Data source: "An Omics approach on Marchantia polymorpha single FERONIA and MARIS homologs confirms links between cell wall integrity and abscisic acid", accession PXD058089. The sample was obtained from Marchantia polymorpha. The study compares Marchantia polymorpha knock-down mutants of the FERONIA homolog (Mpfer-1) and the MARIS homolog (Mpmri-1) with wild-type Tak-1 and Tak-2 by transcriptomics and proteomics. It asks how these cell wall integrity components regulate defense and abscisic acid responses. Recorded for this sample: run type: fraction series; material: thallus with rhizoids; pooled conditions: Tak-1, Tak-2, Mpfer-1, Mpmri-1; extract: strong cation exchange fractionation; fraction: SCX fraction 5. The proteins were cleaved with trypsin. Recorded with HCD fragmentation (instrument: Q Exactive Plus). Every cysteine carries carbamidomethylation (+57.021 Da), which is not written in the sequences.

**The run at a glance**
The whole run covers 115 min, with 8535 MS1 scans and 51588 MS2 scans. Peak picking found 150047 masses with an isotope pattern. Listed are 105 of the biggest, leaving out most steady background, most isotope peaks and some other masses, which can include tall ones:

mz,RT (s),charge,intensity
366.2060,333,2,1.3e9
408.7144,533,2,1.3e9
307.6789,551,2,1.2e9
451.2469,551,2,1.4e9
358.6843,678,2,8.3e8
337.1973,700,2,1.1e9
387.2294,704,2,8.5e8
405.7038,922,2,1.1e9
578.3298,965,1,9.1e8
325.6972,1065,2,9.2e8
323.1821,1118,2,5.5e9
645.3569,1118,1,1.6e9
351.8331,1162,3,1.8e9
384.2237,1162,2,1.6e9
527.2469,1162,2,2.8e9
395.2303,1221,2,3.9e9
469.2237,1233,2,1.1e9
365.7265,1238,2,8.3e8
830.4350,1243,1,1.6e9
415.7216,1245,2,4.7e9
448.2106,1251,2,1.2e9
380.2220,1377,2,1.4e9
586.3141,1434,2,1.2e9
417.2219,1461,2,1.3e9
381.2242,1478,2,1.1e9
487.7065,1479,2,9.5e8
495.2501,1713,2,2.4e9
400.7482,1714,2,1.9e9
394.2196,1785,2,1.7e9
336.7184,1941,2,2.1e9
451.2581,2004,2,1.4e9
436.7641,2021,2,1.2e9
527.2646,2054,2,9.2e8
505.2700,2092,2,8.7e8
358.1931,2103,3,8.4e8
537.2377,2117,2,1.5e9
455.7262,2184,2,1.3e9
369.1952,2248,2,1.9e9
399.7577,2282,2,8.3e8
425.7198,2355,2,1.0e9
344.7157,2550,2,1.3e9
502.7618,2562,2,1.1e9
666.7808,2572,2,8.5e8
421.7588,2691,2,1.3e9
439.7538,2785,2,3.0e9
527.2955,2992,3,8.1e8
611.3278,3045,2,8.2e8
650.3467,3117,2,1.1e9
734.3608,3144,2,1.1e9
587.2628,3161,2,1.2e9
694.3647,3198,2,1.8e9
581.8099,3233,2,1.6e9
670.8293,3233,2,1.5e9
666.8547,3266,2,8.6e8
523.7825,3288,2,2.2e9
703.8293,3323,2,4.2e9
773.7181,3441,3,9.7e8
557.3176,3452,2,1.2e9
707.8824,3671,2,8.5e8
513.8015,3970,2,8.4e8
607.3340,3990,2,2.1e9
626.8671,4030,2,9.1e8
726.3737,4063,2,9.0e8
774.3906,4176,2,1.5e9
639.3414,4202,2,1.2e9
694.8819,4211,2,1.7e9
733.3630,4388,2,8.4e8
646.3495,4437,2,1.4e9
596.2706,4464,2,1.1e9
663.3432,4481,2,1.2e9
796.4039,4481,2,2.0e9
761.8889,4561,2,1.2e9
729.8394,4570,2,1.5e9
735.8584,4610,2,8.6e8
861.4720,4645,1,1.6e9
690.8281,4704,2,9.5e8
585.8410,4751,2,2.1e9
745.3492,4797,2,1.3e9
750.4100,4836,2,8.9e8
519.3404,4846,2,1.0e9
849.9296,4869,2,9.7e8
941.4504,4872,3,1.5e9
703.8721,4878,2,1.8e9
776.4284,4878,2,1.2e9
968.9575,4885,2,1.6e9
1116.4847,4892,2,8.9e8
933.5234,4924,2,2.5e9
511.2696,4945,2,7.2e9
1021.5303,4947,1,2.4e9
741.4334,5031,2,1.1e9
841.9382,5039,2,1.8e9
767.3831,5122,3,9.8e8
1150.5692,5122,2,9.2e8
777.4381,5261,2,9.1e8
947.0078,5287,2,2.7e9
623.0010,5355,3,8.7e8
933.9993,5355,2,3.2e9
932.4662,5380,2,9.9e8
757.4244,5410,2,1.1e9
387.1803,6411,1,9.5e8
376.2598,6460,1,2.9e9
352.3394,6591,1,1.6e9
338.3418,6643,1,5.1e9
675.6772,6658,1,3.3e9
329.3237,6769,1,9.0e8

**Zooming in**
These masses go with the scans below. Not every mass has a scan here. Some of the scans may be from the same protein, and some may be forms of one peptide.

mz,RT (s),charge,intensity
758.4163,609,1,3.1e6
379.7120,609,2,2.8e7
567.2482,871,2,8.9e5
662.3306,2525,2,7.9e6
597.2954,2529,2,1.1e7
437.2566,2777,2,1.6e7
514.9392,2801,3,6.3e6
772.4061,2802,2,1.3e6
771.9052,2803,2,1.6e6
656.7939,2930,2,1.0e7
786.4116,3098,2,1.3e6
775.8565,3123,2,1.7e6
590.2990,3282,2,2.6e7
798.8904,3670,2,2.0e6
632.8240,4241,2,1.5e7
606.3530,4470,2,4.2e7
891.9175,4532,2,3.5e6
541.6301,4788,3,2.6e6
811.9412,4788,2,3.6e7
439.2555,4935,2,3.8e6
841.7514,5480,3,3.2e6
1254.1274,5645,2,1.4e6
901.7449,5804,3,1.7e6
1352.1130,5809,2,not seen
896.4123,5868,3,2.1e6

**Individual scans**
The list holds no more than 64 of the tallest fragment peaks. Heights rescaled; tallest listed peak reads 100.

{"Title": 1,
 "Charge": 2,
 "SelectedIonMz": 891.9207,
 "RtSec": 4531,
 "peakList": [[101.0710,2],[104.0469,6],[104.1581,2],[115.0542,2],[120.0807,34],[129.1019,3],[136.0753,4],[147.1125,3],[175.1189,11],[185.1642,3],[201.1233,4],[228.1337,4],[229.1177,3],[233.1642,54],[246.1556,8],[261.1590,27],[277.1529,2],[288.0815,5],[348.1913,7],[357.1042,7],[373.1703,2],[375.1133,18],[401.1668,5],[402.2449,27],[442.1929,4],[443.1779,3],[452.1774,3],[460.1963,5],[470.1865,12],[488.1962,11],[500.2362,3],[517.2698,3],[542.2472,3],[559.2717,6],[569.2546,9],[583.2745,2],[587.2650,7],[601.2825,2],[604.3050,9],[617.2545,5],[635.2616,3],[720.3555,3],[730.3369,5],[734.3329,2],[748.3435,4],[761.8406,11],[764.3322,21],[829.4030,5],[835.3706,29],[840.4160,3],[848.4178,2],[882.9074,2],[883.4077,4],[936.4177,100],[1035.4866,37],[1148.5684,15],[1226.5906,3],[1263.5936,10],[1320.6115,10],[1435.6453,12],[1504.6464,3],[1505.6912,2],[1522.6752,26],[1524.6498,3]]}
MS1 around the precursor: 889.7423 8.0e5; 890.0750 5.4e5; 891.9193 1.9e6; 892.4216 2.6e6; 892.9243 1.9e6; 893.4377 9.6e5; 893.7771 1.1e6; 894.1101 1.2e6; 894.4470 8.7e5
Peaks accounted for: 120.0807 F immonium, 175.1189 y1, 201.1233 int LS, 228.1337 int GVA, 229.1177 int DL, 233.1642 a2, 246.1556 y2, 261.1590 b2, 288.0815 int N[+0.9840]GD, 348.1913 b3, 373.1703 int LSN[+0.9840]G, 375.1133 int SN[+0.9840]GD, 401.1668 int N[+0.9840]GDL, 402.2449 y4, 460.1963 y9-NH3^2+, 517.2698 y5, 604.3050 y6, 617.2545 b6-H2O, 635.2616 b6, 720.3555 a7, 730.3369 b7-H2O, 748.3435 b7, 761.8406 y15^2+, 764.3322 y7, 829.4030 b8-H2O, 835.3706 y8, 882.9074 precursor-H2O^2+, 883.4077 precursor-NH3^2+, 936.4177 y9, 1035.4866 y10, 1148.5684 y11, 1263.5936 y12, 1320.6115 y13, 1435.6453 y14, 1522.6752 y15
Candidates: {"FLSN[+0.9840]GDLVTACSDGVAR": 0.99}
Protein: Phospholipase A-2-activating protein (MARPO_0131s0025, A0A2R6W862)

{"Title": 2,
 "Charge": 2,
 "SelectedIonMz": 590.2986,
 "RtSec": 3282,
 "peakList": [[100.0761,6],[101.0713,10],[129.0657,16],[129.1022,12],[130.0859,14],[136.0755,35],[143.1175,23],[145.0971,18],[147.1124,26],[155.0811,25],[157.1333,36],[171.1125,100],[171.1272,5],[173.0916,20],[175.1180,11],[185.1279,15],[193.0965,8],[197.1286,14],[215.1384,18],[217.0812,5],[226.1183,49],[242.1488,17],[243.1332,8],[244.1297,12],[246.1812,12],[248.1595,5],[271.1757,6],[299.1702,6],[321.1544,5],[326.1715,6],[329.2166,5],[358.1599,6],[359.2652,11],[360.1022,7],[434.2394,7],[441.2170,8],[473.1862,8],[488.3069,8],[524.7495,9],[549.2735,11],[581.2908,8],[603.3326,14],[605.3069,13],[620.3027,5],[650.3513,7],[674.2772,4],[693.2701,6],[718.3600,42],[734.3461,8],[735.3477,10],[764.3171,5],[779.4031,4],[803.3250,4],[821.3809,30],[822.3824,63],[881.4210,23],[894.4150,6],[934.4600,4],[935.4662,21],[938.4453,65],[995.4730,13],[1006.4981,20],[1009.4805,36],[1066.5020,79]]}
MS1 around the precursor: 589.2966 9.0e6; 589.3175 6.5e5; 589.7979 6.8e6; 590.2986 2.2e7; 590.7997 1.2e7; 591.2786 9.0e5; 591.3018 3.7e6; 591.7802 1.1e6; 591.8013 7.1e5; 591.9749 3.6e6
Peaks accounted for: 145.0971 a2, 155.0811 b2-H2O, 173.0916 b2, 175.1180 y1, 226.1183 b3-H2O, 244.1297 b3, 605.3069 y5, 734.3461 y6, 735.3477 y6 M+1, 821.3809 y7, 822.3824 y7 M+1, 934.4600 y8, 935.4662 y8 M+1
Candidates: {"ATALSEGELMR via the M+2 peak": 0.99}
Protein: Phospholipase A-2-activating protein (MARPO_0131s0025, A0A2R6W862)

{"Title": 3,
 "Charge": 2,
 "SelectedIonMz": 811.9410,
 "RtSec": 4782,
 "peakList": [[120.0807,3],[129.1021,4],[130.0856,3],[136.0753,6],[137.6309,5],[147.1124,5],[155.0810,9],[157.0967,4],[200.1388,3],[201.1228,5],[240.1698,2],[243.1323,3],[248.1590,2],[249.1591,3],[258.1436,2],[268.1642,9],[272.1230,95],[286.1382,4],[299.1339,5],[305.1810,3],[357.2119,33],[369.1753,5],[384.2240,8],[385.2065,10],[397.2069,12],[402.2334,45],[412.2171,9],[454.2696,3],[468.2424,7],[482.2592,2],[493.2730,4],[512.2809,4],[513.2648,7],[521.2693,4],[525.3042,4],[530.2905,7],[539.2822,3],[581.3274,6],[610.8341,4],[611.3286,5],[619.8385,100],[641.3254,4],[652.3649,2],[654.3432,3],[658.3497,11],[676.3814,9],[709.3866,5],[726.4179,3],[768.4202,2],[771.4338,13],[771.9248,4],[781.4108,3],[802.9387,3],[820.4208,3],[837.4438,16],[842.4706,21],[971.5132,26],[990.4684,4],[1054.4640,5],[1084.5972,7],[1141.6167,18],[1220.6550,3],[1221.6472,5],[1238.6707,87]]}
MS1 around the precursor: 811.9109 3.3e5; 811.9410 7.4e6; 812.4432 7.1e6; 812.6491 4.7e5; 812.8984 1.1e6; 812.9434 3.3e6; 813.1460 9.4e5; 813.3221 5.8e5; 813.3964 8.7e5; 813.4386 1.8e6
Peaks accounted for: 129.1021 a2, 130.0856 y1-NH3, 147.1124 y1, 155.0810 int PG, 157.0967 b2, 243.1323 int LE, 248.1590 y2, 268.1642 int LPG, 272.1230 b3, 286.1382 int GDL, 305.1810 y3, 357.2119 a4, 384.2240 y4-H2O, 385.2065 b4, 397.2069 int PGLE, 402.2334 y4, 468.2424 int PGLEA, 482.2592 b5, 512.2809 y5-H2O, 513.2648 y5-NH3, 521.2693 b6-H2O, 530.2905 y5, 539.2822 b6, 581.3274 int PGLEAL, 610.8341 y12-H2O^2+, 611.3286 y12-NH3^2+, 619.8385 y12^2+, 641.3254 y6-NH3, 652.3649 b7, 658.3497 y6, 676.3814 y13^2+, 771.4338 y7, 781.4108 b8, 802.9387 precursor-H2O^2+, 842.4706 y8, 971.5132 y9, 1084.5972 y10, 1141.6167 y11, 1220.6550 y12-H2O, 1221.6472 b12, 1238.6707 y12
Candidates: {"VGDLPGLEALQQPGTK": 0.99}
Protein: Phospholipase A-2-activating protein (MARPO_0131s0025, A0A2R6W862)

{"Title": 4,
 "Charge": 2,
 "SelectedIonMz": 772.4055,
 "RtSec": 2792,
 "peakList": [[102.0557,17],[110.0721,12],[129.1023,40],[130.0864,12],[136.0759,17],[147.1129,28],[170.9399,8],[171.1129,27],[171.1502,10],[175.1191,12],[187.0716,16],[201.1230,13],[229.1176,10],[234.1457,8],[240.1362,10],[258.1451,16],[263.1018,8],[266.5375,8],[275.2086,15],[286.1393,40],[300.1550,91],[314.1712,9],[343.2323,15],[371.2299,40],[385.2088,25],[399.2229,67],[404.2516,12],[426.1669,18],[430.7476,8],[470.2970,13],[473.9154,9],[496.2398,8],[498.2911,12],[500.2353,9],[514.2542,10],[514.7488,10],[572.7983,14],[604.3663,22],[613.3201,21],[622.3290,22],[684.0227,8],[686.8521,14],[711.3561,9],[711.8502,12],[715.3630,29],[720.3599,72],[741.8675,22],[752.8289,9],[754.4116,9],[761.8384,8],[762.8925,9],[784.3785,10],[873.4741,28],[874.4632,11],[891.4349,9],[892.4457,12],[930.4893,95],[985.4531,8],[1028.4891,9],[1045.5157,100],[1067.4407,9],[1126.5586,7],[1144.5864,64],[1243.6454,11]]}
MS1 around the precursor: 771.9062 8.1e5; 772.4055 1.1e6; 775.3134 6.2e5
Peaks accounted for: 102.0557 E immonium, 129.1023 y1-H2O, 130.0864 y1-NH3, 147.1129 y1, 171.1129 b2, 187.0716 int GE, 201.1230 int SL, 229.1176 int EV, 240.1362 int EK-H2O, 258.1451 int EK, 275.2086 y2, 286.1393 int GEV, 300.1550 b3, 314.1712 int VVD, 371.2299 a4, 385.2088 int GEVV, 399.2229 b4, 404.2516 y3, 470.2970 a5, 498.2911 b5, 514.2542 y10-H2O^2+, 514.7488 y10-NH3^2+, 572.7983 y11^2+, 604.3663 y5, 613.3201 b6, 622.3290 y12^2+, 686.8521 y13^2+, 715.3630 y14^2+, 762.8925 precursor-H2O^2+, 873.4741 y8, 930.4893 y9, 1028.4891 y10-NH3, 1045.5157 y10, 1144.5864 y11, 1243.6454 y12
Candidates: {"IGEVVDGPGDSLEKK via the M+1 peak": 0.99}
Protein: Phospholipase A-2-activating protein (MARPO_0131s0025, A0A2R6W862)

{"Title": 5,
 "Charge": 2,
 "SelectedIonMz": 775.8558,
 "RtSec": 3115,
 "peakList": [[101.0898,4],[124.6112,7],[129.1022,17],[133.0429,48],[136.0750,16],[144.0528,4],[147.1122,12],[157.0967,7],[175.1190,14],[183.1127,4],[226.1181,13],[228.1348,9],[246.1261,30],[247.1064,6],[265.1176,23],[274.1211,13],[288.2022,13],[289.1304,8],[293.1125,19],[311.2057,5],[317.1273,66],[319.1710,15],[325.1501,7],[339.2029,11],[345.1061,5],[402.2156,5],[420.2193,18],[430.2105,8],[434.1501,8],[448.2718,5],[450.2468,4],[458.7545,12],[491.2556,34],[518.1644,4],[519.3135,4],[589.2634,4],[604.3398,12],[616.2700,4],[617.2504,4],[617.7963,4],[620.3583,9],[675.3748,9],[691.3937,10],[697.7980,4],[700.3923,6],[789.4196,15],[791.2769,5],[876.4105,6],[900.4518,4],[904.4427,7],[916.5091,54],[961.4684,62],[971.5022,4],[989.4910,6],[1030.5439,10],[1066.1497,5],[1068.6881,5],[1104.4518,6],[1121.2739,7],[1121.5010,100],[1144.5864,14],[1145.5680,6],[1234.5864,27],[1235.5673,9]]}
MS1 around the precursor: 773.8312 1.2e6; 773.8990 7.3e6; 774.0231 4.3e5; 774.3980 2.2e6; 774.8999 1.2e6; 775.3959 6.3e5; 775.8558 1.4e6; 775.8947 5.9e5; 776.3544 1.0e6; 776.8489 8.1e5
Peaks accounted for: 129.1022 a2, 133.0429 C(cam) immonium, 157.0967 b2, 175.1190 y1, 246.1261 int CI-CO, 274.1211 int CI, 289.1304 a3, 317.1273 b3, 319.1710 y3, 402.2156 a4, 420.2193 y4, 430.2105 b4, 434.1501 int CIC, 491.2556 y5, 604.3398 y6, 617.7963 y12^2+, 675.3748 y7, 789.4196 y8, 904.4427 y9, 961.4684 y10, 1121.5010 y11, 1234.5864 y12
Candidates: {"GVCICGDNAIATGSR": 0.99}
Protein: Phospholipase A-2-activating protein (MARPO_0131s0025, A0A2R6W862)

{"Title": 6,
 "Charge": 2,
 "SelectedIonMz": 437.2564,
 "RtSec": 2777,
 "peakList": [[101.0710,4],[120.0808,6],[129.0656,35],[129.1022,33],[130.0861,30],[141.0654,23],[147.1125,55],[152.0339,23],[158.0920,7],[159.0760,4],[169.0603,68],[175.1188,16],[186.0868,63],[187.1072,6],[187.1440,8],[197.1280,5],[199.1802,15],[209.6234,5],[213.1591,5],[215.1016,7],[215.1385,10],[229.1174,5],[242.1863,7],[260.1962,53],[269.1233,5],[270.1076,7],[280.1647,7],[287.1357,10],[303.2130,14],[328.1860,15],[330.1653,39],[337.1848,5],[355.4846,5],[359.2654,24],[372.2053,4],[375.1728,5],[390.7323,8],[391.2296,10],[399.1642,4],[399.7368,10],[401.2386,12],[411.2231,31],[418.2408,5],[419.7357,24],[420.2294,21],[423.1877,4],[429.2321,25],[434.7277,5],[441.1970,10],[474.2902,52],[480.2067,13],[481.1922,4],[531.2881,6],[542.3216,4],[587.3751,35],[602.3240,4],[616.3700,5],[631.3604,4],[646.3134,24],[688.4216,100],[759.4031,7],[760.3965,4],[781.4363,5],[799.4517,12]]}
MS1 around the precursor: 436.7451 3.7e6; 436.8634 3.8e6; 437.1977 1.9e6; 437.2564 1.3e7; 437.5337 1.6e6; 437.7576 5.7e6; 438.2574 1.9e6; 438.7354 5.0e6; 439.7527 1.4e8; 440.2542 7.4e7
Peaks accounted for: 101.0710 Q immonium, 129.1022 y1-H2O, 130.0861 y1-NH3, 147.1125 y1, 158.0920 a2, 169.0603 b2-NH3, 186.0868 b2, 187.1072 int DV-CO, 187.1440 int TL-CO, 197.1280 int TL-H2O, 213.1591 int VL, 215.1016 int DV, 215.1385 int TL, 229.1174 int LD, 242.1863 y2-H2O, 260.1962 y2, 269.1233 b3-H2O, 270.1076 b3-NH3, 287.1357 b3, 328.1860 int LDV, 330.1653 int TLD, 359.2654 y3, 399.7368 y7-H2O^2+, 429.2321 int TLDV, 474.2902 y4, 587.3751 y5, 688.4216 y6, 799.4517 y7-NH3
Candidates: {"GQTLDVLK": 0.98}
Protein: Phospholipase A-2-activating protein (MARPO_0131s0025, A0A2R6W862)

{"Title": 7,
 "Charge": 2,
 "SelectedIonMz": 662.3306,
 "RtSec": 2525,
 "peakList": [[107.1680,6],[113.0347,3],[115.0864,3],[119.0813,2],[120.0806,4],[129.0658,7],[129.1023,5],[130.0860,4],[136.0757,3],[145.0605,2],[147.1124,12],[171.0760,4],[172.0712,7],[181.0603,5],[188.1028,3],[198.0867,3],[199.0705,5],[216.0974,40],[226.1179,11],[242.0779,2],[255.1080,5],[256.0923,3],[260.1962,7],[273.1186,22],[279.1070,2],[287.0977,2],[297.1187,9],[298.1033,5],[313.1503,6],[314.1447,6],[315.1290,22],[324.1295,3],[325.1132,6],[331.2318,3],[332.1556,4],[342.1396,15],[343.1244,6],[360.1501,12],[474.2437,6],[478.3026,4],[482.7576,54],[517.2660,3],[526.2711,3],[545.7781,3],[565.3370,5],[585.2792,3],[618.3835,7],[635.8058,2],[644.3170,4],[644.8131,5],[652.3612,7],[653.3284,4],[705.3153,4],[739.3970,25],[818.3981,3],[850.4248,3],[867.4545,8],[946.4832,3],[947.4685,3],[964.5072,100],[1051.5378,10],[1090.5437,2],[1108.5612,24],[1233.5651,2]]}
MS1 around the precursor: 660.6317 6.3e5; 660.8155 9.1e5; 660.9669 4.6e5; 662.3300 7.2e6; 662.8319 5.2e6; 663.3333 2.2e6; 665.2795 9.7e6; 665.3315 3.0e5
Peaks accounted for: 120.0806 F immonium, 129.1023 y1-H2O, 130.0860 y1-NH3, 145.0605 int GS, 147.1124 y1, 172.0712 int NG, 188.1028 a2, 198.0867 b2-H2O, 199.0705 b2-NH3, 216.0974 b2, 226.1179 int PQ, 255.1080 b3-H2O, 256.0923 b3-NH3, 260.1962 y2, 273.1186 b3, 313.1503 int SPQ, 331.2318 y3, 332.1556 a4, 342.1396 b4-H2O, 343.1244 b4-NH3, 360.1501 b4, 474.2437 y9-NH3^2+, 478.3026 y4, 482.7576 y9^2+, 517.2660 y10-H2O^2+, 526.2711 y10^2+, 545.7781 y11-H2O^2+, 565.3370 y5, 652.3612 y6, 653.3284 precursor-H2O^2+, 739.3970 y7, 850.4248 y8-NH3, 867.4545 y8, 964.5072 y9, 1051.5378 y10, 1090.5437 y11-H2O, 1108.5612 y11
Candidates: {"TNGSPQSSSFALK": 0.99}
Protein: Phospholipase A-2-activating protein (MARPO_0131s0025, A0A2R6W862)

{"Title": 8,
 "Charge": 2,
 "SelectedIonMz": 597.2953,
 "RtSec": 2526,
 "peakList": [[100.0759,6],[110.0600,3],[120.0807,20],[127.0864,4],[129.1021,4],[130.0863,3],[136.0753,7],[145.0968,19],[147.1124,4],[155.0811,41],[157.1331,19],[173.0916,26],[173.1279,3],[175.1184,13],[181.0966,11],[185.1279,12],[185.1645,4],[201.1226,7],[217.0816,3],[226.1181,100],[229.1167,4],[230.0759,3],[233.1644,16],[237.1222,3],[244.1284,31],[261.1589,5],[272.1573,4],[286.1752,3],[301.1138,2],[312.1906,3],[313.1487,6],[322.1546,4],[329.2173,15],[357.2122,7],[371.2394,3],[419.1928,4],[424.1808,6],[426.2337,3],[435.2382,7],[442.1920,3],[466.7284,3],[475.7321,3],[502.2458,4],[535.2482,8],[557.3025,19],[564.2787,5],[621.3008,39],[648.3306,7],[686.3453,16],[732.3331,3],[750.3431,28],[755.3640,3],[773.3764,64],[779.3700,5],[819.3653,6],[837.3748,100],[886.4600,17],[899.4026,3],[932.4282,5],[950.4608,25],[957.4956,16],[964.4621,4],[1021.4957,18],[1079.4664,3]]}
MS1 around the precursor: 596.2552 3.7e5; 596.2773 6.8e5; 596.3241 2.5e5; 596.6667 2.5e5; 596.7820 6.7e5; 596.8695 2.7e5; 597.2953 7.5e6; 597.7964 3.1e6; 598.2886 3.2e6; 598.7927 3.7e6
Peaks accounted for: 145.0968 a2, 155.0811 b2-H2O, 157.1331 int AL-CO, 173.0916 b2, 173.1279 int LS-CO, 175.1184 y1, 185.1279 int AL, 201.1226 int LS, 217.0816 int SE, 226.1181 b3-H2O, 244.1284 b3, 272.1573 int ALS, 286.1752 int TAL, 322.1546 y2, 329.2173 a4, 357.2122 b4, 371.2394 y3-CH4SO, 419.1928 y7^2+, 426.2337 b5-H2O, 435.2382 y3, 466.7284 y8-H2O^2+, 475.7321 y8^2+, 502.2458 y9-H2O^2+, 557.3025 y5-CH4SO, 564.2787 y4, 621.3008 y5, 686.3453 y6-CH4SO, 732.3331 y6-H2O, 750.3431 y6, 773.3764 y7-CH4SO, 819.3653 y7-H2O, 837.3748 y7, 886.4600 y8-CH4SO, 950.4608 y8, 957.4956 y9-CH4SO, 1021.4957 y9
Candidates: {"ATALSEGELM[+15.9949]R": 0.99}
Protein: Phospholipase A-2-activating protein (MARPO_0131s0025, A0A2R6W862)

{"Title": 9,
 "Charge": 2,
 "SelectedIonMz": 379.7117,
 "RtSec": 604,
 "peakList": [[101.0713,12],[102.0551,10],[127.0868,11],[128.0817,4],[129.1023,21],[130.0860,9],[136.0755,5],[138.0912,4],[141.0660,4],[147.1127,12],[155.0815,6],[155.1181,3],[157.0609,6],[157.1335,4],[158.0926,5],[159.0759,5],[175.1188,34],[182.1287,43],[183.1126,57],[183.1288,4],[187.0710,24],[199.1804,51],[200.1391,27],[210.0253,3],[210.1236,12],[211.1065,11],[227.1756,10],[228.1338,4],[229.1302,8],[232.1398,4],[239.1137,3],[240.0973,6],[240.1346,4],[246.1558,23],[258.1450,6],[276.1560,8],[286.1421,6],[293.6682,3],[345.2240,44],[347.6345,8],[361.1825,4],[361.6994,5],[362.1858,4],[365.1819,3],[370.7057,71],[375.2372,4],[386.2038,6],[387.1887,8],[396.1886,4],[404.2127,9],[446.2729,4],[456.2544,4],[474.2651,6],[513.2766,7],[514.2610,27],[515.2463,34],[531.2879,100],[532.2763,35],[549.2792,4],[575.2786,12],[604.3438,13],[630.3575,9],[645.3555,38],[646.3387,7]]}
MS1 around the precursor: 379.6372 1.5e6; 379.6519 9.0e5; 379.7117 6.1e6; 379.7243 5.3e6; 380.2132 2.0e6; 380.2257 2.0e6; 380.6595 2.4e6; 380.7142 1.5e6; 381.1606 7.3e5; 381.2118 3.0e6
Peaks accounted for: 101.0713 a1, 102.0551 E immonium, 158.0926 y1-NH3, 159.0759 int GE-CO, 175.1188 y1, 187.0710 int GE, 200.1391 a2, 210.1236 b2-H2O, 211.1065 b2-NH3, 228.1338 b2, 229.1302 y2-NH3, 246.1558 y2, 286.1421 int VGE, 345.2240 y3, 370.7057 precursor-H2O^2+, 396.1886 b4-H2O, 456.2544 y4-H2O, 474.2651 y4, 514.2610 y5-NH3, 531.2879 y5, 630.3575 y6
Candidates: {"QVGEVAR": 0.98}
Protein: Serine aminopeptidase S33 domain-containing protein (AXG93_3137s1070, A0A176W3S4)

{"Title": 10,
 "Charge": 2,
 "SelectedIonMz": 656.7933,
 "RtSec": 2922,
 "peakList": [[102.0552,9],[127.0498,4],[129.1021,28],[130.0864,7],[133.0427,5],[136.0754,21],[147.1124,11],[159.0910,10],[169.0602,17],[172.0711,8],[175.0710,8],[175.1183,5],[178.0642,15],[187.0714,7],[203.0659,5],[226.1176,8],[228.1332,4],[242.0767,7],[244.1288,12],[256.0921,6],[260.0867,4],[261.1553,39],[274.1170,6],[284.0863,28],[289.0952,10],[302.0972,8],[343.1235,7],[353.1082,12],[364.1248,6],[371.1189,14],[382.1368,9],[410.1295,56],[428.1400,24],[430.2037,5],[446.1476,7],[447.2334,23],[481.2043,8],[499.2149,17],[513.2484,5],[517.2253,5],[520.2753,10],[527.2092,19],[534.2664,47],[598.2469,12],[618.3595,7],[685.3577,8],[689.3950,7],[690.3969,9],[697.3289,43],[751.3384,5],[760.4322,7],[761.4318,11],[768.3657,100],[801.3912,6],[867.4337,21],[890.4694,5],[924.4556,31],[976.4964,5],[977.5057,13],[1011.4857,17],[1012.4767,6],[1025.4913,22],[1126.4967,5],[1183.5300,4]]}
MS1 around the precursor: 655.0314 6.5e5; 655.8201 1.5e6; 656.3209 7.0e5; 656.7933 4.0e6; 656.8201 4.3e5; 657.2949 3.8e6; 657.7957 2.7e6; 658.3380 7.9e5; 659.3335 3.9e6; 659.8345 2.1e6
Peaks accounted for: 102.0552 a1, 129.1021 y1-H2O, 130.0864 y1-NH3, 136.0754 Y immonium, 147.1124 y1, 159.0910 W immonium, 169.0602 b2-H2O, 175.0710 int DS-CO, 187.0714 b2, 203.0659 int DS, 228.1332 int GVA, 242.0767 int GDS-H2O, 244.1288 y2-NH3, 260.0867 int GDS, 261.1553 y2, 274.1170 int SW, 284.0863 b3-H2O, 302.0972 b3, 371.1189 b4-H2O, 428.1400 b5-H2O, 430.2037 y3-NH3, 446.1476 b5, 447.2334 y3, 527.2092 b6-H2O, 534.2664 y4, 598.2469 b7-H2O, 697.3289 y5, 751.3384 y6-NH3, 768.3657 y6, 867.4337 y7, 924.4556 y8, 1011.4857 y9, 1183.5300 y11
Candidates: {"EGDSGVAYSWNK": 0.99}
Protein: Phospholipase A-2-activating protein (MARPO_0131s0025, A0A2R6W862)

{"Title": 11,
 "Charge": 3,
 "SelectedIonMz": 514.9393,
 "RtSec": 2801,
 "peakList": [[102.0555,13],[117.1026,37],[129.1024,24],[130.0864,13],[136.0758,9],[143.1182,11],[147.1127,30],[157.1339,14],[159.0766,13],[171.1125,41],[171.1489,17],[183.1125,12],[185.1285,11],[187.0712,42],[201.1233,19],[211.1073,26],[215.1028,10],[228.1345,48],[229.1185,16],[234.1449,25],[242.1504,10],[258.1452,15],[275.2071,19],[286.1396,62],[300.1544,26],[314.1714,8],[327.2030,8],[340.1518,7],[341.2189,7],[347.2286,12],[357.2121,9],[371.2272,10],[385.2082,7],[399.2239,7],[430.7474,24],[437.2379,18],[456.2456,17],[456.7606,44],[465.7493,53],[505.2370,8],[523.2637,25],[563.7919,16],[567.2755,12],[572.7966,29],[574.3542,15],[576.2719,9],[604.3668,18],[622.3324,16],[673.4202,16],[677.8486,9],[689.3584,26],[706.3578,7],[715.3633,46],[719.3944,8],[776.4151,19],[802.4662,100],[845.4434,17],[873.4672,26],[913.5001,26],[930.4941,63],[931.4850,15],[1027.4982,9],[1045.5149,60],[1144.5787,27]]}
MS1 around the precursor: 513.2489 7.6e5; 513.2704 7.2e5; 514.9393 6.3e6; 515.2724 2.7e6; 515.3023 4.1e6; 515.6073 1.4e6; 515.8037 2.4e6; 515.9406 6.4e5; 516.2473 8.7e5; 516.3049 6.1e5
Peaks accounted for: 102.0555 E immonium, 129.1024 y1-H2O, 130.0864 y1-NH3, 143.1182 a2, 147.1127 y1, 159.0766 int GE-CO, 171.1125 b2, 183.1125 int SL-H2O, 187.0712 int GE, 201.1233 int SL, 211.1073 int EV-H2O, 215.1028 int VD, 229.1185 int EV, 258.1452 int EK, 275.2071 y2, 286.1396 int GEV, 300.1544 b3, 314.1714 int VVD, 371.2272 a4, 385.2082 int GEVV, 399.2239 b4, 437.2379 y8^2+, 465.7493 y9^2+, 523.2637 y10^2+, 563.7919 y11-H2O^2+, 572.7966 y11^2+, 604.3668 y5, 622.3324 y12^2+, 677.8486 y13-H2O^2+, 706.3578 y14-H2O^2+, 715.3633 y14^2+, 719.3944 y6, 776.4151 y7, 873.4672 y8, 930.4941 y9, 1027.4982 y10-H2O, 1045.5149 y10, 1144.5787 y11
Candidates: {"IGEVVDGPGDSLEKK": 0.99}
Protein: Phospholipase A-2-activating protein (MARPO_0131s0025, A0A2R6W862)
Apparently also in the isolation window: VQEVNLISK (2+, m/z 515.30): 228.1345 b2, 234.1449 y2, 347.2286 y3, 456.2456 b4, 574.3542 y5, 673.4202 y6, 802.4662 y7

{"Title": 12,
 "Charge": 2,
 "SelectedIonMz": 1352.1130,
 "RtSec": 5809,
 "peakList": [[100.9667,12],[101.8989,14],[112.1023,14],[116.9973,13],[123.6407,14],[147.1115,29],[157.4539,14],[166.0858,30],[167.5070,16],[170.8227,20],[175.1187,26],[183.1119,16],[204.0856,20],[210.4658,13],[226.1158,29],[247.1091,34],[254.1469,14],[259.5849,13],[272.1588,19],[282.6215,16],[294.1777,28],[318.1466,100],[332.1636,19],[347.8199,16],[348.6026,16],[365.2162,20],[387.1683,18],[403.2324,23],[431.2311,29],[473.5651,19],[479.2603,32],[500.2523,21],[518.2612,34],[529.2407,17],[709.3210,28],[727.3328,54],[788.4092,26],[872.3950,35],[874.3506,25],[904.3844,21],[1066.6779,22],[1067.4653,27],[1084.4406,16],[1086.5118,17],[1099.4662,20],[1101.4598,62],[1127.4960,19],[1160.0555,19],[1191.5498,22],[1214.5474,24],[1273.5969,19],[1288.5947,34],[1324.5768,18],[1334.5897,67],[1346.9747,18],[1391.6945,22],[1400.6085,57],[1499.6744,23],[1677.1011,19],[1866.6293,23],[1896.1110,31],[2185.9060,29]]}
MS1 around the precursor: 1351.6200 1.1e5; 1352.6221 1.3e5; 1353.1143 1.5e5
Peaks accounted for: 147.1115 y1, 183.1119 b2-CH4SO, 247.1091 b2, 254.1469 b3-CH4SO, 272.1588 int ALS, 294.1777 y2, 318.1466 b3, 332.1636 int M[+15.9949]AL, 365.2162 y3, 403.2324 a4, 431.2311 b4, 500.2523 b5-H2O, 518.2612 b5, 872.3950 y8, 1084.4406 y10-NH3, 1101.4598 y10, 1214.5474 y11, 1400.6085 y13, 1499.6744 y14, 2185.9060 y20
Candidates: {"VM[+15.9949]ALSPDMDDIVDAINDGDYTAAFK": 0.90}
Protein: Serine aminopeptidase S33 domain-containing protein (AXG93_3137s1070, A0A176W3S4)

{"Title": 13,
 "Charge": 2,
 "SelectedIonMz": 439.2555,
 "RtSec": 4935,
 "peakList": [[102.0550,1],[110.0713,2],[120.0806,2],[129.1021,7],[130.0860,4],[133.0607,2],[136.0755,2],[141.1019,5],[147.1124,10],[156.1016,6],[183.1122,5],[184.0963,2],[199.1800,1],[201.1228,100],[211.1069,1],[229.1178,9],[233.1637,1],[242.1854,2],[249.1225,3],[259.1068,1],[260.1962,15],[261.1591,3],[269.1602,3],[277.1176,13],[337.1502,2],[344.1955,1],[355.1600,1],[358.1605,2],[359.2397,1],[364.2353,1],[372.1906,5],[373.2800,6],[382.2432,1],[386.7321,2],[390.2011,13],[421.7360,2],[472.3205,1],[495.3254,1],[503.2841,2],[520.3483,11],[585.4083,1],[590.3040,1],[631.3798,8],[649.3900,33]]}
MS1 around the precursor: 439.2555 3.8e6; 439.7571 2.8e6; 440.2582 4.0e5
Peaks accounted for: 102.0550 E immonium, 120.0806 F immonium, 129.1021 y1-H2O, 130.0860 y1-NH3, 147.1124 y1, 201.1228 a2, 211.1069 b2-H2O, 229.1178 b2, 233.1637 int FL-CO, 242.1854 y2-H2O, 249.1225 int EF-CO, 259.1068 int EF-H2O, 260.1962 y2, 261.1591 int FL, 277.1176 int EF, 358.1605 b3, 372.1906 int IEF-H2O, 373.2800 y3, 390.2011 int IEF, 503.2841 int IEFL, 520.3483 y4, 631.3798 y5-H2O, 649.3900 y5
Candidates: {"DIEFLLK": 0.99}
Protein: Phospholipase A-2-activating protein (MARPO_0131s0025, A0A2R6W862)

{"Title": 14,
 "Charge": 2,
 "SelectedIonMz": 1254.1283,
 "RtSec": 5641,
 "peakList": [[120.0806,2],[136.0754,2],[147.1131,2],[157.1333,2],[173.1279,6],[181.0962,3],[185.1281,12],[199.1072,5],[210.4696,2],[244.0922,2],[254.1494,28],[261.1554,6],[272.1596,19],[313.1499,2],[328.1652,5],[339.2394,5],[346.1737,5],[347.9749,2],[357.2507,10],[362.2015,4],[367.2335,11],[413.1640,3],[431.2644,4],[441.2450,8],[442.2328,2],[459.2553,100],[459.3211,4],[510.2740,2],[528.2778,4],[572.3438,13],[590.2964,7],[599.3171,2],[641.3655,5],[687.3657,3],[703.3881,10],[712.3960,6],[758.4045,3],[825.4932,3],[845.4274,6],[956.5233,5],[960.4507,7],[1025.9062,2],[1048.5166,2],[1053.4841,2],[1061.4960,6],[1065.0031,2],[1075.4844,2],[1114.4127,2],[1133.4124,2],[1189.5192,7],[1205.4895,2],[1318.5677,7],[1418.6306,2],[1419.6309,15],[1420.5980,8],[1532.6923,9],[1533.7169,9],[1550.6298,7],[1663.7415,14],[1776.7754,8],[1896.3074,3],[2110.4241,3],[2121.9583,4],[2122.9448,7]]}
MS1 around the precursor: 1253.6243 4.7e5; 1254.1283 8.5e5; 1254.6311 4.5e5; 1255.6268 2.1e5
Peaks accounted for: 120.0806 F immonium, 147.1131 y1, 157.1333 a2, 181.0962 int PT-H2O, 185.1281 b2, 199.1072 int PT, 244.0922 int EN, 254.1494 b3-H2O, 261.1554 y2, 272.1596 b3, 313.1499 int PTN, 328.1652 int PTF-H2O, 346.1737 int PTF, 362.2015 y3, 367.2335 b4-H2O, 441.2450 y4-H2O, 442.2328 y4-NH3, 459.2553 y4, 572.3438 y5, 590.2964 int PTFLM, 687.3657 y6, 712.3960 b7-H2O, 758.4045 y7, 825.4932 b8-H2O, 845.4274 y8, 956.5233 b9-H2O, 960.4507 y9, 1061.4960 y19^2+, 1075.4844 y10, 1189.5192 y11, 1318.5677 y12, 1419.6309 y13, 1532.6923 y14, 1663.7415 y15
Candidates: {"IASIPTFLMLTENDDSADIPTNK via the M+1 peak": 0.99}
Protein: Serine aminopeptidase S33 domain-containing protein (AXG93_3137s1070, A0A176W3S4)

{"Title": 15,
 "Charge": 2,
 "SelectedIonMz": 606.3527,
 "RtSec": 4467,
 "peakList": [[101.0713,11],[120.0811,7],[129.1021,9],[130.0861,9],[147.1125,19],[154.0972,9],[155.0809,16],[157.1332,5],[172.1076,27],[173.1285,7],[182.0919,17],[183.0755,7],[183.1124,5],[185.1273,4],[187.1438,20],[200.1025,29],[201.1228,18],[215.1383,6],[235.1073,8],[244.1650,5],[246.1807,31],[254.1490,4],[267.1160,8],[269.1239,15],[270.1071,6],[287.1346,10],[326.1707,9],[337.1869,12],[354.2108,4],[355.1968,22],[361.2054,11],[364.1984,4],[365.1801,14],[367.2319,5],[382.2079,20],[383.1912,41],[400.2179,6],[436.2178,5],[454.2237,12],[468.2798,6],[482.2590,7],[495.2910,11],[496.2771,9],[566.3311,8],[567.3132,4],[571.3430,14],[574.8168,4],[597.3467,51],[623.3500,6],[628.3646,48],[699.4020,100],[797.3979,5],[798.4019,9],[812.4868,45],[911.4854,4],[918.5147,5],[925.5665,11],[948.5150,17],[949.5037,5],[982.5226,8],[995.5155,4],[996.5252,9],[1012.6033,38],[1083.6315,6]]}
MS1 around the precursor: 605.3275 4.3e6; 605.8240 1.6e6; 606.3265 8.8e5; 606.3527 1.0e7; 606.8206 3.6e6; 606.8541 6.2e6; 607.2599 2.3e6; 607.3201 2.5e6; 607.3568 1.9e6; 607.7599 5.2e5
Peaks accounted for: 101.0713 a1, 129.1021 y1-H2O, 130.0861 y1-NH3, 147.1125 y1, 155.0809 int GP, 157.1332 int IA-CO, 172.1076 a2, 173.1285 int SL-CO, 182.0919 b2-H2O, 183.0755 b2-NH3, 183.1124 int SL-H2O, 185.1273 int IA, 200.1025 b2, 201.1228 int SL, 246.1807 y2, 269.1239 b3-H2O, 270.1071 b3-NH3, 287.1346 b3, 326.1707 int PLD, 361.2054 y3, 382.2079 b4-H2O, 383.1912 b4-NH3, 400.2179 b4, 495.2910 b5-H2O, 496.2771 b5-NH3, 566.3311 b6-H2O, 567.3132 b6-NH3, 571.3430 y5, 597.3467 precursor-H2O^2+, 623.3500 b7-H2O, 628.3646 y6, 699.4020 y7, 812.4868 y8, 925.5665 y9, 948.5150 b10-H2O, 949.5037 b10-NH3, 1012.6033 y10, 1083.6315 y11
Candidates: {"QASLIAGPLDVK": 0.99}
Protein: Serine aminopeptidase S33 domain-containing protein (AXG93_3137s1070, A0A176W3S4)

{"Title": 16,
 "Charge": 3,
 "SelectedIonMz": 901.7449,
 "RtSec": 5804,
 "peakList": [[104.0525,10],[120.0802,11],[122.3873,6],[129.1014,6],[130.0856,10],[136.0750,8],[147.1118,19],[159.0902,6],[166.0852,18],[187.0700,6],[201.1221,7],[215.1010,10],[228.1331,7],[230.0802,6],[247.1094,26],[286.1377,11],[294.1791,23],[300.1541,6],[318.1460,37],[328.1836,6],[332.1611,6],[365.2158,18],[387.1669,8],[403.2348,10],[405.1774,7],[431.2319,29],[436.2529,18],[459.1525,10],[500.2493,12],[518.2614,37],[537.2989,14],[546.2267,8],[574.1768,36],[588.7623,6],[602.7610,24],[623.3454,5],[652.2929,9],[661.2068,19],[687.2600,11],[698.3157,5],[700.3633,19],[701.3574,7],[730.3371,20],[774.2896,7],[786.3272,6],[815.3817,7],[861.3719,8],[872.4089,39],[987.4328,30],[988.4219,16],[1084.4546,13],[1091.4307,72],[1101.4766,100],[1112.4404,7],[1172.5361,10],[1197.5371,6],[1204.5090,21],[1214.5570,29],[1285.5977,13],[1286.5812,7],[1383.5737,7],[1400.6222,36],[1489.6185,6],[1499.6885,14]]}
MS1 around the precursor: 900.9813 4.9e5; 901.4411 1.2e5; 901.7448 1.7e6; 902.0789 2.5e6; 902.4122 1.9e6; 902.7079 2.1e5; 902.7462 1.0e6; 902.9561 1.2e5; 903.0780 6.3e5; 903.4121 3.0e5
Same neutral mass as scan 12, in a different charge state and at about the same time. Shared peaks include scan 12's y1, y2, y3, y8, y10, y11, y13 and y14.
Peaks accounted for: 104.0525 M immonium, 120.0802 F immonium, 129.1014 y1-H2O, 130.0856 y1-NH3, 136.0750 Y immonium, 147.1118 y1, 187.0700 int DA, 201.1221 int LS, 215.1010 int VD, 228.1331 int IN, 247.1094 b2, 286.1377 int VDA, 294.1791 y2, 300.1541 int DAI, 318.1460 b3, 328.1836 int DIV, 332.1611 int M[+15.9949]AL, 365.2158 y3, 403.2348 a4, 431.2319 b4, 436.2529 y4, 459.1525 int PDMD, 500.2493 b5-H2O, 518.2614 b5, 537.2989 y5, 574.1768 int PDMDD, 687.2600 int PDMDDI, 700.3633 y6, 730.3371 b7, 815.3817 y7, 861.3719 b8, 872.4089 y8, 987.4328 y9, 1084.4546 y10-NH3, 1091.4307 b10, 1101.4766 y10, 1197.5371 y11-NH3, 1204.5090 b11, 1214.5570 y11, 1285.5977 y12, 1400.6222 y13, 1499.6885 y14
Candidates: {"VM[+15.9949]ALSPDMDDIVDAINDGDYTAAFK": 0.99}
Protein: Serine aminopeptidase S33 domain-containing protein (AXG93_3137s1070, A0A176W3S4)

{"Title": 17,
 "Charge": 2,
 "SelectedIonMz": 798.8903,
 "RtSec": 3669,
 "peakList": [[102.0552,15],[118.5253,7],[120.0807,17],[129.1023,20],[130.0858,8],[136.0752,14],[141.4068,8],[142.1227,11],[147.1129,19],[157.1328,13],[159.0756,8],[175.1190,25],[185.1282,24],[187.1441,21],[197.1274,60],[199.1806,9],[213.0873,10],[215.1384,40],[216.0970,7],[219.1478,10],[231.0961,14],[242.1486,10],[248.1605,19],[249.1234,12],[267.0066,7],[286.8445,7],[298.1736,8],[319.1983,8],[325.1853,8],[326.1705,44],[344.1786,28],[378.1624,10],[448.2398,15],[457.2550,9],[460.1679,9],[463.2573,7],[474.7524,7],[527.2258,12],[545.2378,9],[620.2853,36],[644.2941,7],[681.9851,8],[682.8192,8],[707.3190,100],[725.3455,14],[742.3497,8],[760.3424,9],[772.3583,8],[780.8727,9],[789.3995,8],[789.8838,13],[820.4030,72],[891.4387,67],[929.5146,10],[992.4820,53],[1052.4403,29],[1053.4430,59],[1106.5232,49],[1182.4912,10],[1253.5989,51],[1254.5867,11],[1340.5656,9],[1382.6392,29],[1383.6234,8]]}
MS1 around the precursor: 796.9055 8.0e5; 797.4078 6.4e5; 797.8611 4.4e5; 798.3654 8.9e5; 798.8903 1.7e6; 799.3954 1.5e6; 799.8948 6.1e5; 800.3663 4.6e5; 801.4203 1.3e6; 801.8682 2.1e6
Peaks accounted for: 102.0552 E immonium, 120.0807 F immonium, 129.1023 y1-H2O, 130.0858 y1-NH3, 147.1129 y1, 157.1328 int AI-CO, 185.1282 int AI, 187.1441 a2, 197.1274 b2-H2O, 213.0873 int TE-H2O, 215.1384 b2, 216.0970 int NT, 231.0961 int TE, 248.1605 y2, 319.1983 y3, 326.1705 b3-H2O, 344.1786 b3, 378.1624 int TEF, 448.2398 y4, 620.2853 y6, 682.8192 y13-H2O^2+, 707.3190 y7, 742.3497 y14^2+, 760.3424 b7-NH3, 789.8838 precursor-H2O^2+, 820.4030 y8, 891.4387 y9, 992.4820 y10, 1106.5232 y11, 1253.5989 y12, 1382.6392 y13
Candidates: {"LTEFNTAISGDEATK": 0.99}
Protein: Phospholipase A-2-activating protein (MARPO_0131s0025, A0A2R6W862)

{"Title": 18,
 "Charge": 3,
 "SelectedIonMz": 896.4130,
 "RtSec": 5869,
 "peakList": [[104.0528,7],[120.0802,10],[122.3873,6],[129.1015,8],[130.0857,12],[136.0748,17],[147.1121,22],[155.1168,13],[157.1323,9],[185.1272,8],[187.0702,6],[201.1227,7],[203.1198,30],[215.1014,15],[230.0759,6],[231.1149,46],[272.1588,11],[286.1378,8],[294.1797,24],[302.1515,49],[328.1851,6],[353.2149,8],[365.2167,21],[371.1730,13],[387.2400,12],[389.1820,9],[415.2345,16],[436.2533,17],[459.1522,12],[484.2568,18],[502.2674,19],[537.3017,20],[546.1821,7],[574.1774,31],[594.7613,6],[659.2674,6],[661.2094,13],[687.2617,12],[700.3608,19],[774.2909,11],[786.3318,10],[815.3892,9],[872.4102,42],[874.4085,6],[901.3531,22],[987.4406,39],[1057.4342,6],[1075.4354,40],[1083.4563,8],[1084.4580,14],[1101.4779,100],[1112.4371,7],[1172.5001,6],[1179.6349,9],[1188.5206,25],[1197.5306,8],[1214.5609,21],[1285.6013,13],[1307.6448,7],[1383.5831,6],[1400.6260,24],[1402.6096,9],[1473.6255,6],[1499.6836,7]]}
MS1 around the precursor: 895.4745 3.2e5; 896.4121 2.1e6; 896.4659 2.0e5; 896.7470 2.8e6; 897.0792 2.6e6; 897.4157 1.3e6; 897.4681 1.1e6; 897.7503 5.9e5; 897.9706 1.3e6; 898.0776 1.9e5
Compared with scan 12, the neutral mass is about 15.99 Da lighter. The peaks in common include scan 12's y1, y2, y3, y8, y10, y11, y13 and y14. Moved by the same mass: that scan's b2 to 231.1149, b3 to 302.1515, b4 to 415.2345, b5 to 502.2674.
Peaks accounted for: 104.0528 M immonium, 120.0802 F immonium, 129.1015 y1-H2O, 130.0857 y1-NH3, 136.0748 Y immonium, 147.1121 y1, 157.1323 int AL-CO, 185.1272 int AL, 187.0702 int DA, 201.1227 int LS, 203.1198 a2, 215.1014 int VD, 230.0759 int ND, 231.1149 b2, 272.1588 int ALS, 286.1378 int VDA, 294.1797 y2, 302.1515 b3, 328.1851 int DIV, 365.2167 y3, 387.2400 a4, 415.2345 b4, 436.2533 y4, 459.1522 int PDMD, 484.2568 b5-H2O, 502.2674 b5, 537.3017 y5, 574.1774 int PDMDD, 687.2617 int PDMDDI, 700.3608 y6, 815.3892 y7, 872.4102 y8, 987.4406 y9, 1057.4342 b10-H2O, 1075.4354 b10, 1084.4580 y10-NH3, 1101.4779 y10, 1188.5206 b11, 1197.5306 y11-NH3, 1214.5609 y11, 1285.6013 y12, 1400.6260 y13, 1402.6096 b13, 1499.6836 y14
Candidates: {"VMALSPDMDDIVDAINDGDYTAAFK": 0.99}
Protein: Serine aminopeptidase S33 domain-containing protein (AXG93_3137s1070, A0A176W3S4)

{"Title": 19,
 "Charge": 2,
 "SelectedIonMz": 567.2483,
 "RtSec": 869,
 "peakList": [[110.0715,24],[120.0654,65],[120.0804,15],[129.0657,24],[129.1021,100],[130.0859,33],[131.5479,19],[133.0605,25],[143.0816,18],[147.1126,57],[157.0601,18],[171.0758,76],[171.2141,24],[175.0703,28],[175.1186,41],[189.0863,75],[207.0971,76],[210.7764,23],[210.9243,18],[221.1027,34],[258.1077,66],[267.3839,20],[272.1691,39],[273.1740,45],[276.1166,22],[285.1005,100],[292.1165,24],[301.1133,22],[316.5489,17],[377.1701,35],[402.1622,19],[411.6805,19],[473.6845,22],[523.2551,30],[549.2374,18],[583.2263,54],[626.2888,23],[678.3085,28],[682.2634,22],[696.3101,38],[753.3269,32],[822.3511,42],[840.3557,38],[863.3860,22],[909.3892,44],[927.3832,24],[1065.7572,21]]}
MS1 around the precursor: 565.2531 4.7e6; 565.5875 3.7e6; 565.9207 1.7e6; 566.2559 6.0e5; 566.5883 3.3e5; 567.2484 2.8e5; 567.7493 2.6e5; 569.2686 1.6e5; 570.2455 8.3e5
Peaks accounted for: 110.0715 H immonium, 120.0654 y1, 157.0601 int SS-H2O, 175.0703 int SS, 189.0863 y2-H2O, 207.0971 y2, 221.1027 b2-CH4SO, 276.1166 y3-H2O, 285.1005 b2, 292.1165 b5^2+, 377.1701 b7^2+, 411.6805 b8-H2O^2+, 583.2263 b5, 678.3085 b6-H2O, 696.3101 b6, 753.3269 b7, 822.3511 b8-H2O, 840.3557 b8, 909.3892 b9-H2O, 927.3832 b9
Candidates: {"HM[+15.9949]PNSLGSSST": 0.99}
Protein: Phospholipase A-2-activating protein (MARPO_0131s0025, A0A2R6W862)

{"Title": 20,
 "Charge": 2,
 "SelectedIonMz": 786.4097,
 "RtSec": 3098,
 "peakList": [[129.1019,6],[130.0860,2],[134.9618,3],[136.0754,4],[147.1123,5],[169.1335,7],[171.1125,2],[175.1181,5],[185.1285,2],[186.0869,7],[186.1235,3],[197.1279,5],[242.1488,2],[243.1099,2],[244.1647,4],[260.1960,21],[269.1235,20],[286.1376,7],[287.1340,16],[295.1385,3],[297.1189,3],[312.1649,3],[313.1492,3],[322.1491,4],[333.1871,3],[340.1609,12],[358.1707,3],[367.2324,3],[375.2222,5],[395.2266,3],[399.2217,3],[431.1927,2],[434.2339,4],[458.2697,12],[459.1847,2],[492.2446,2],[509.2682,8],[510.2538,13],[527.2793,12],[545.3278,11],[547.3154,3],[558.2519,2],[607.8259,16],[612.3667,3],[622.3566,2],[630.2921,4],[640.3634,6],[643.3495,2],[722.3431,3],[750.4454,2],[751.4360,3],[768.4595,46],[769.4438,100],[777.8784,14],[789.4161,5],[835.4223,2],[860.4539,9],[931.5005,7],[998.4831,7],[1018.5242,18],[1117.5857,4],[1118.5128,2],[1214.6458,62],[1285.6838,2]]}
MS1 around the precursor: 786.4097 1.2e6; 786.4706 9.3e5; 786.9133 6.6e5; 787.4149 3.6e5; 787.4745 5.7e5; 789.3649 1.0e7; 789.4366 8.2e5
Peaks accounted for: 175.1181 y1, 186.0869 b2, 269.1235 b3-H2O, 287.1340 b3, 333.1871 y3, 340.1609 b4-H2O, 358.1707 b4, 434.2339 y4, 547.3154 y5, 607.8259 y12^2+, 643.3495 y13^2+, 789.4161 y7, 860.4539 y8, 931.5005 y9, 1018.5242 y10, 1117.5857 y11, 1214.6458 y12, 1285.6838 y13
Candidates: {"ANTAPVSAANQLTSAR": 0.99}
Protein: Phospholipase A-2-activating protein (MARPO_0131s0025, A0A2R6W862)
Apparently also in the isolation window: QPSYVYINSTGTSR (2+, m/z 786.89): 313.1492 b3, 722.3431 y7, 835.4223 y8, 998.4831 y9

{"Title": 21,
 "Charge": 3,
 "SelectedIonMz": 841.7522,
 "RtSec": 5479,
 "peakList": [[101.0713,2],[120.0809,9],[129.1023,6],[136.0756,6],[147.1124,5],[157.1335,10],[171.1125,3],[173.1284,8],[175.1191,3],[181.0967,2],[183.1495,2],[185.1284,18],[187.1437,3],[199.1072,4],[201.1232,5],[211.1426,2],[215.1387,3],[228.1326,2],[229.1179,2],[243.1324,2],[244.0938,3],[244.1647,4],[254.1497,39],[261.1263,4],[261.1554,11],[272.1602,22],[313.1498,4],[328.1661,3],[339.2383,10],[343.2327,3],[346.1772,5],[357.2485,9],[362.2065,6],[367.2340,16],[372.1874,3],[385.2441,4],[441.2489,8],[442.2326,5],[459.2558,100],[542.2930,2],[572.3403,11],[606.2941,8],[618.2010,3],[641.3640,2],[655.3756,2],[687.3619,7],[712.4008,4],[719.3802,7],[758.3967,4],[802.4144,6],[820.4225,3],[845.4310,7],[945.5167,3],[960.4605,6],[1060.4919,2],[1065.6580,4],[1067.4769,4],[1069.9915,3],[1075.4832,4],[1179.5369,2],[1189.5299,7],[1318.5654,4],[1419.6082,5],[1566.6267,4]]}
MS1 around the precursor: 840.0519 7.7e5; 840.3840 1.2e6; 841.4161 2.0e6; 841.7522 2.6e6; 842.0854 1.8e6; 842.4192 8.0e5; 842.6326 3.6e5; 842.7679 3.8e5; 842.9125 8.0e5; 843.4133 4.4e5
Peaks accounted for: 120.0809 F immonium, 129.1023 y1-H2O, 147.1124 y1, 157.1335 a2, 171.1125 int PT-CO, 173.1284 int SI-CO, 181.0967 int PT-H2O, 183.1495 int IP-CO, 185.1284 b2, 187.1437 int LT-CO, 199.1072 int PT, 201.1232 int SI, 211.1426 int IP, 215.1387 int LT, 229.1179 int DI, 244.0938 int EN, 244.1647 a3, 254.1497 b3-H2O, 261.1263 int LM[+15.9949], 261.1554 y2, 272.1602 b3, 313.1498 int PTN, 328.1661 int PTF-H2O, 346.1772 int PTF, 357.2485 a4, 362.2065 y3, 367.2340 b4-H2O, 385.2441 b4, 441.2489 y4-H2O, 442.2326 y4-NH3, 459.2558 y4, 572.3403 y5, 606.2941 int PTFLM[+15.9949], 687.3619 y6, 712.4008 b7-H2O, 719.3802 int PTFLM[+15.9949]L, 758.3967 y7, 845.4310 y8, 960.4605 y9, 1060.4919 y19-H2O^2+, 1075.4832 y10, 1189.5299 y11, 1318.5654 y12, 1419.6082 y13
Candidates: {"IASIPTFLM[+15.9949]LTENDDSADIPTNK via the M+1 peak": 0.99}
Protein: Serine aminopeptidase S33 domain-containing protein (AXG93_3137s1070, A0A176W3S4)

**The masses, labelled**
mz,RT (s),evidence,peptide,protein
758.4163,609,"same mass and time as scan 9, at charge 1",QVGEVAR,Serine aminopeptidase S33 domain-containing protein (A0A176W3S4)
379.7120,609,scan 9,QVGEVAR,Serine aminopeptidase S33 domain-containing protein (A0A176W3S4)
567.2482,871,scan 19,HM[+15.9949]PNSLGSSST,Phospholipase A-2-activating protein (A0A2R6W862)
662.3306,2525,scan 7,TNGSPQSSSFALK,Phospholipase A-2-activating protein (A0A2R6W862)
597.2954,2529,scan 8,ATALSEGELM[+15.9949]R,Phospholipase A-2-activating protein (A0A2R6W862)
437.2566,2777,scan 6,GQTLDVLK,Phospholipase A-2-activating protein (A0A2R6W862)
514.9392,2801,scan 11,IGEVVDGPGDSLEKK,Phospholipase A-2-activating protein (A0A2R6W862)
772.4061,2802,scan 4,IGEVVDGPGDSLEKK via the M+1 peak,Phospholipase A-2-activating protein (A0A2R6W862)
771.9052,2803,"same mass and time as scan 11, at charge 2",IGEVVDGPGDSLEKK,Phospholipase A-2-activating protein (A0A2R6W862)
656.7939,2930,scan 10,EGDSGVAYSWNK,Phospholipase A-2-activating protein (A0A2R6W862)
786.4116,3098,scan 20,ANTAPVSAANQLTSAR,Phospholipase A-2-activating protein (A0A2R6W862)
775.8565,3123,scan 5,GVCICGDNAIATGSR,Phospholipase A-2-activating protein (A0A2R6W862)
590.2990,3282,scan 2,ATALSEGELMR via the M+2 peak,Phospholipase A-2-activating protein (A0A2R6W862)
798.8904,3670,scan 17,LTEFNTAISGDEATK,Phospholipase A-2-activating protein (A0A2R6W862)
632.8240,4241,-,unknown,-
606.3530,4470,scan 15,QASLIAGPLDVK,Serine aminopeptidase S33 domain-containing protein (A0A176W3S4)
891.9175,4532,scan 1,FLSN[+0.9840]GDLVTACSDGVAR,Phospholipase A-2-activating protein (A0A2R6W862)
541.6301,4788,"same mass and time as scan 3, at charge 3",VGDLPGLEALQQPGTK,Phospholipase A-2-activating protein (A0A2R6W862)
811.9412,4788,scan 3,VGDLPGLEALQQPGTK,Phospholipase A-2-activating protein (A0A2R6W862)
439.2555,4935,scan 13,DIEFLLK,Phospholipase A-2-activating protein (A0A2R6W862)
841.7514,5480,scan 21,IASIPTFLM[+15.9949]LTENDDSADIPTNK via the M+1 peak,Serine aminopeptidase S33 domain-containing protein (A0A176W3S4)
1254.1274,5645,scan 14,IASIPTFLMLTENDDSADIPTNK via the M+1 peak,Serine aminopeptidase S33 domain-containing protein (A0A176W3S4)
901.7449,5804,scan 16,VM[+15.9949]ALSPDMDDIVDAINDGDYTAAFK,Serine aminopeptidase S33 domain-containing protein (A0A176W3S4)
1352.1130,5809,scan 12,VM[+15.9949]ALSPDMDDIVDAINDGDYTAAFK,Serine aminopeptidase S33 domain-containing protein (A0A176W3S4)
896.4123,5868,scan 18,VMALSPDMDDIVDAINDGDYTAAFK,Serine aminopeptidase S33 domain-containing protein (A0A176W3S4)

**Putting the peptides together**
- Scans 1, 2, 3, 4, 5, 6, 7, 8, 10, 11, 13, 17, 19 and 20: 12 peptides of Phospholipase A-2-activating protein (MARPO_0131s0025, A0A2R6W862). These scans cover residues 23-37, 140-147, 275-291, 328-343, 352-363, 371-385, 480-492, 514-539, 616-631, 759-765 and 769-779 of its 779 residues.
- Scans 9, 12, 14, 15, 16, 18 and 21: 4 peptides of Serine aminopeptidase S33 domain-containing protein (AXG93_3137s1070, A0A176W3S4). These scans cover residues 271-295, 358-376 and 408-430 of its 513 residues.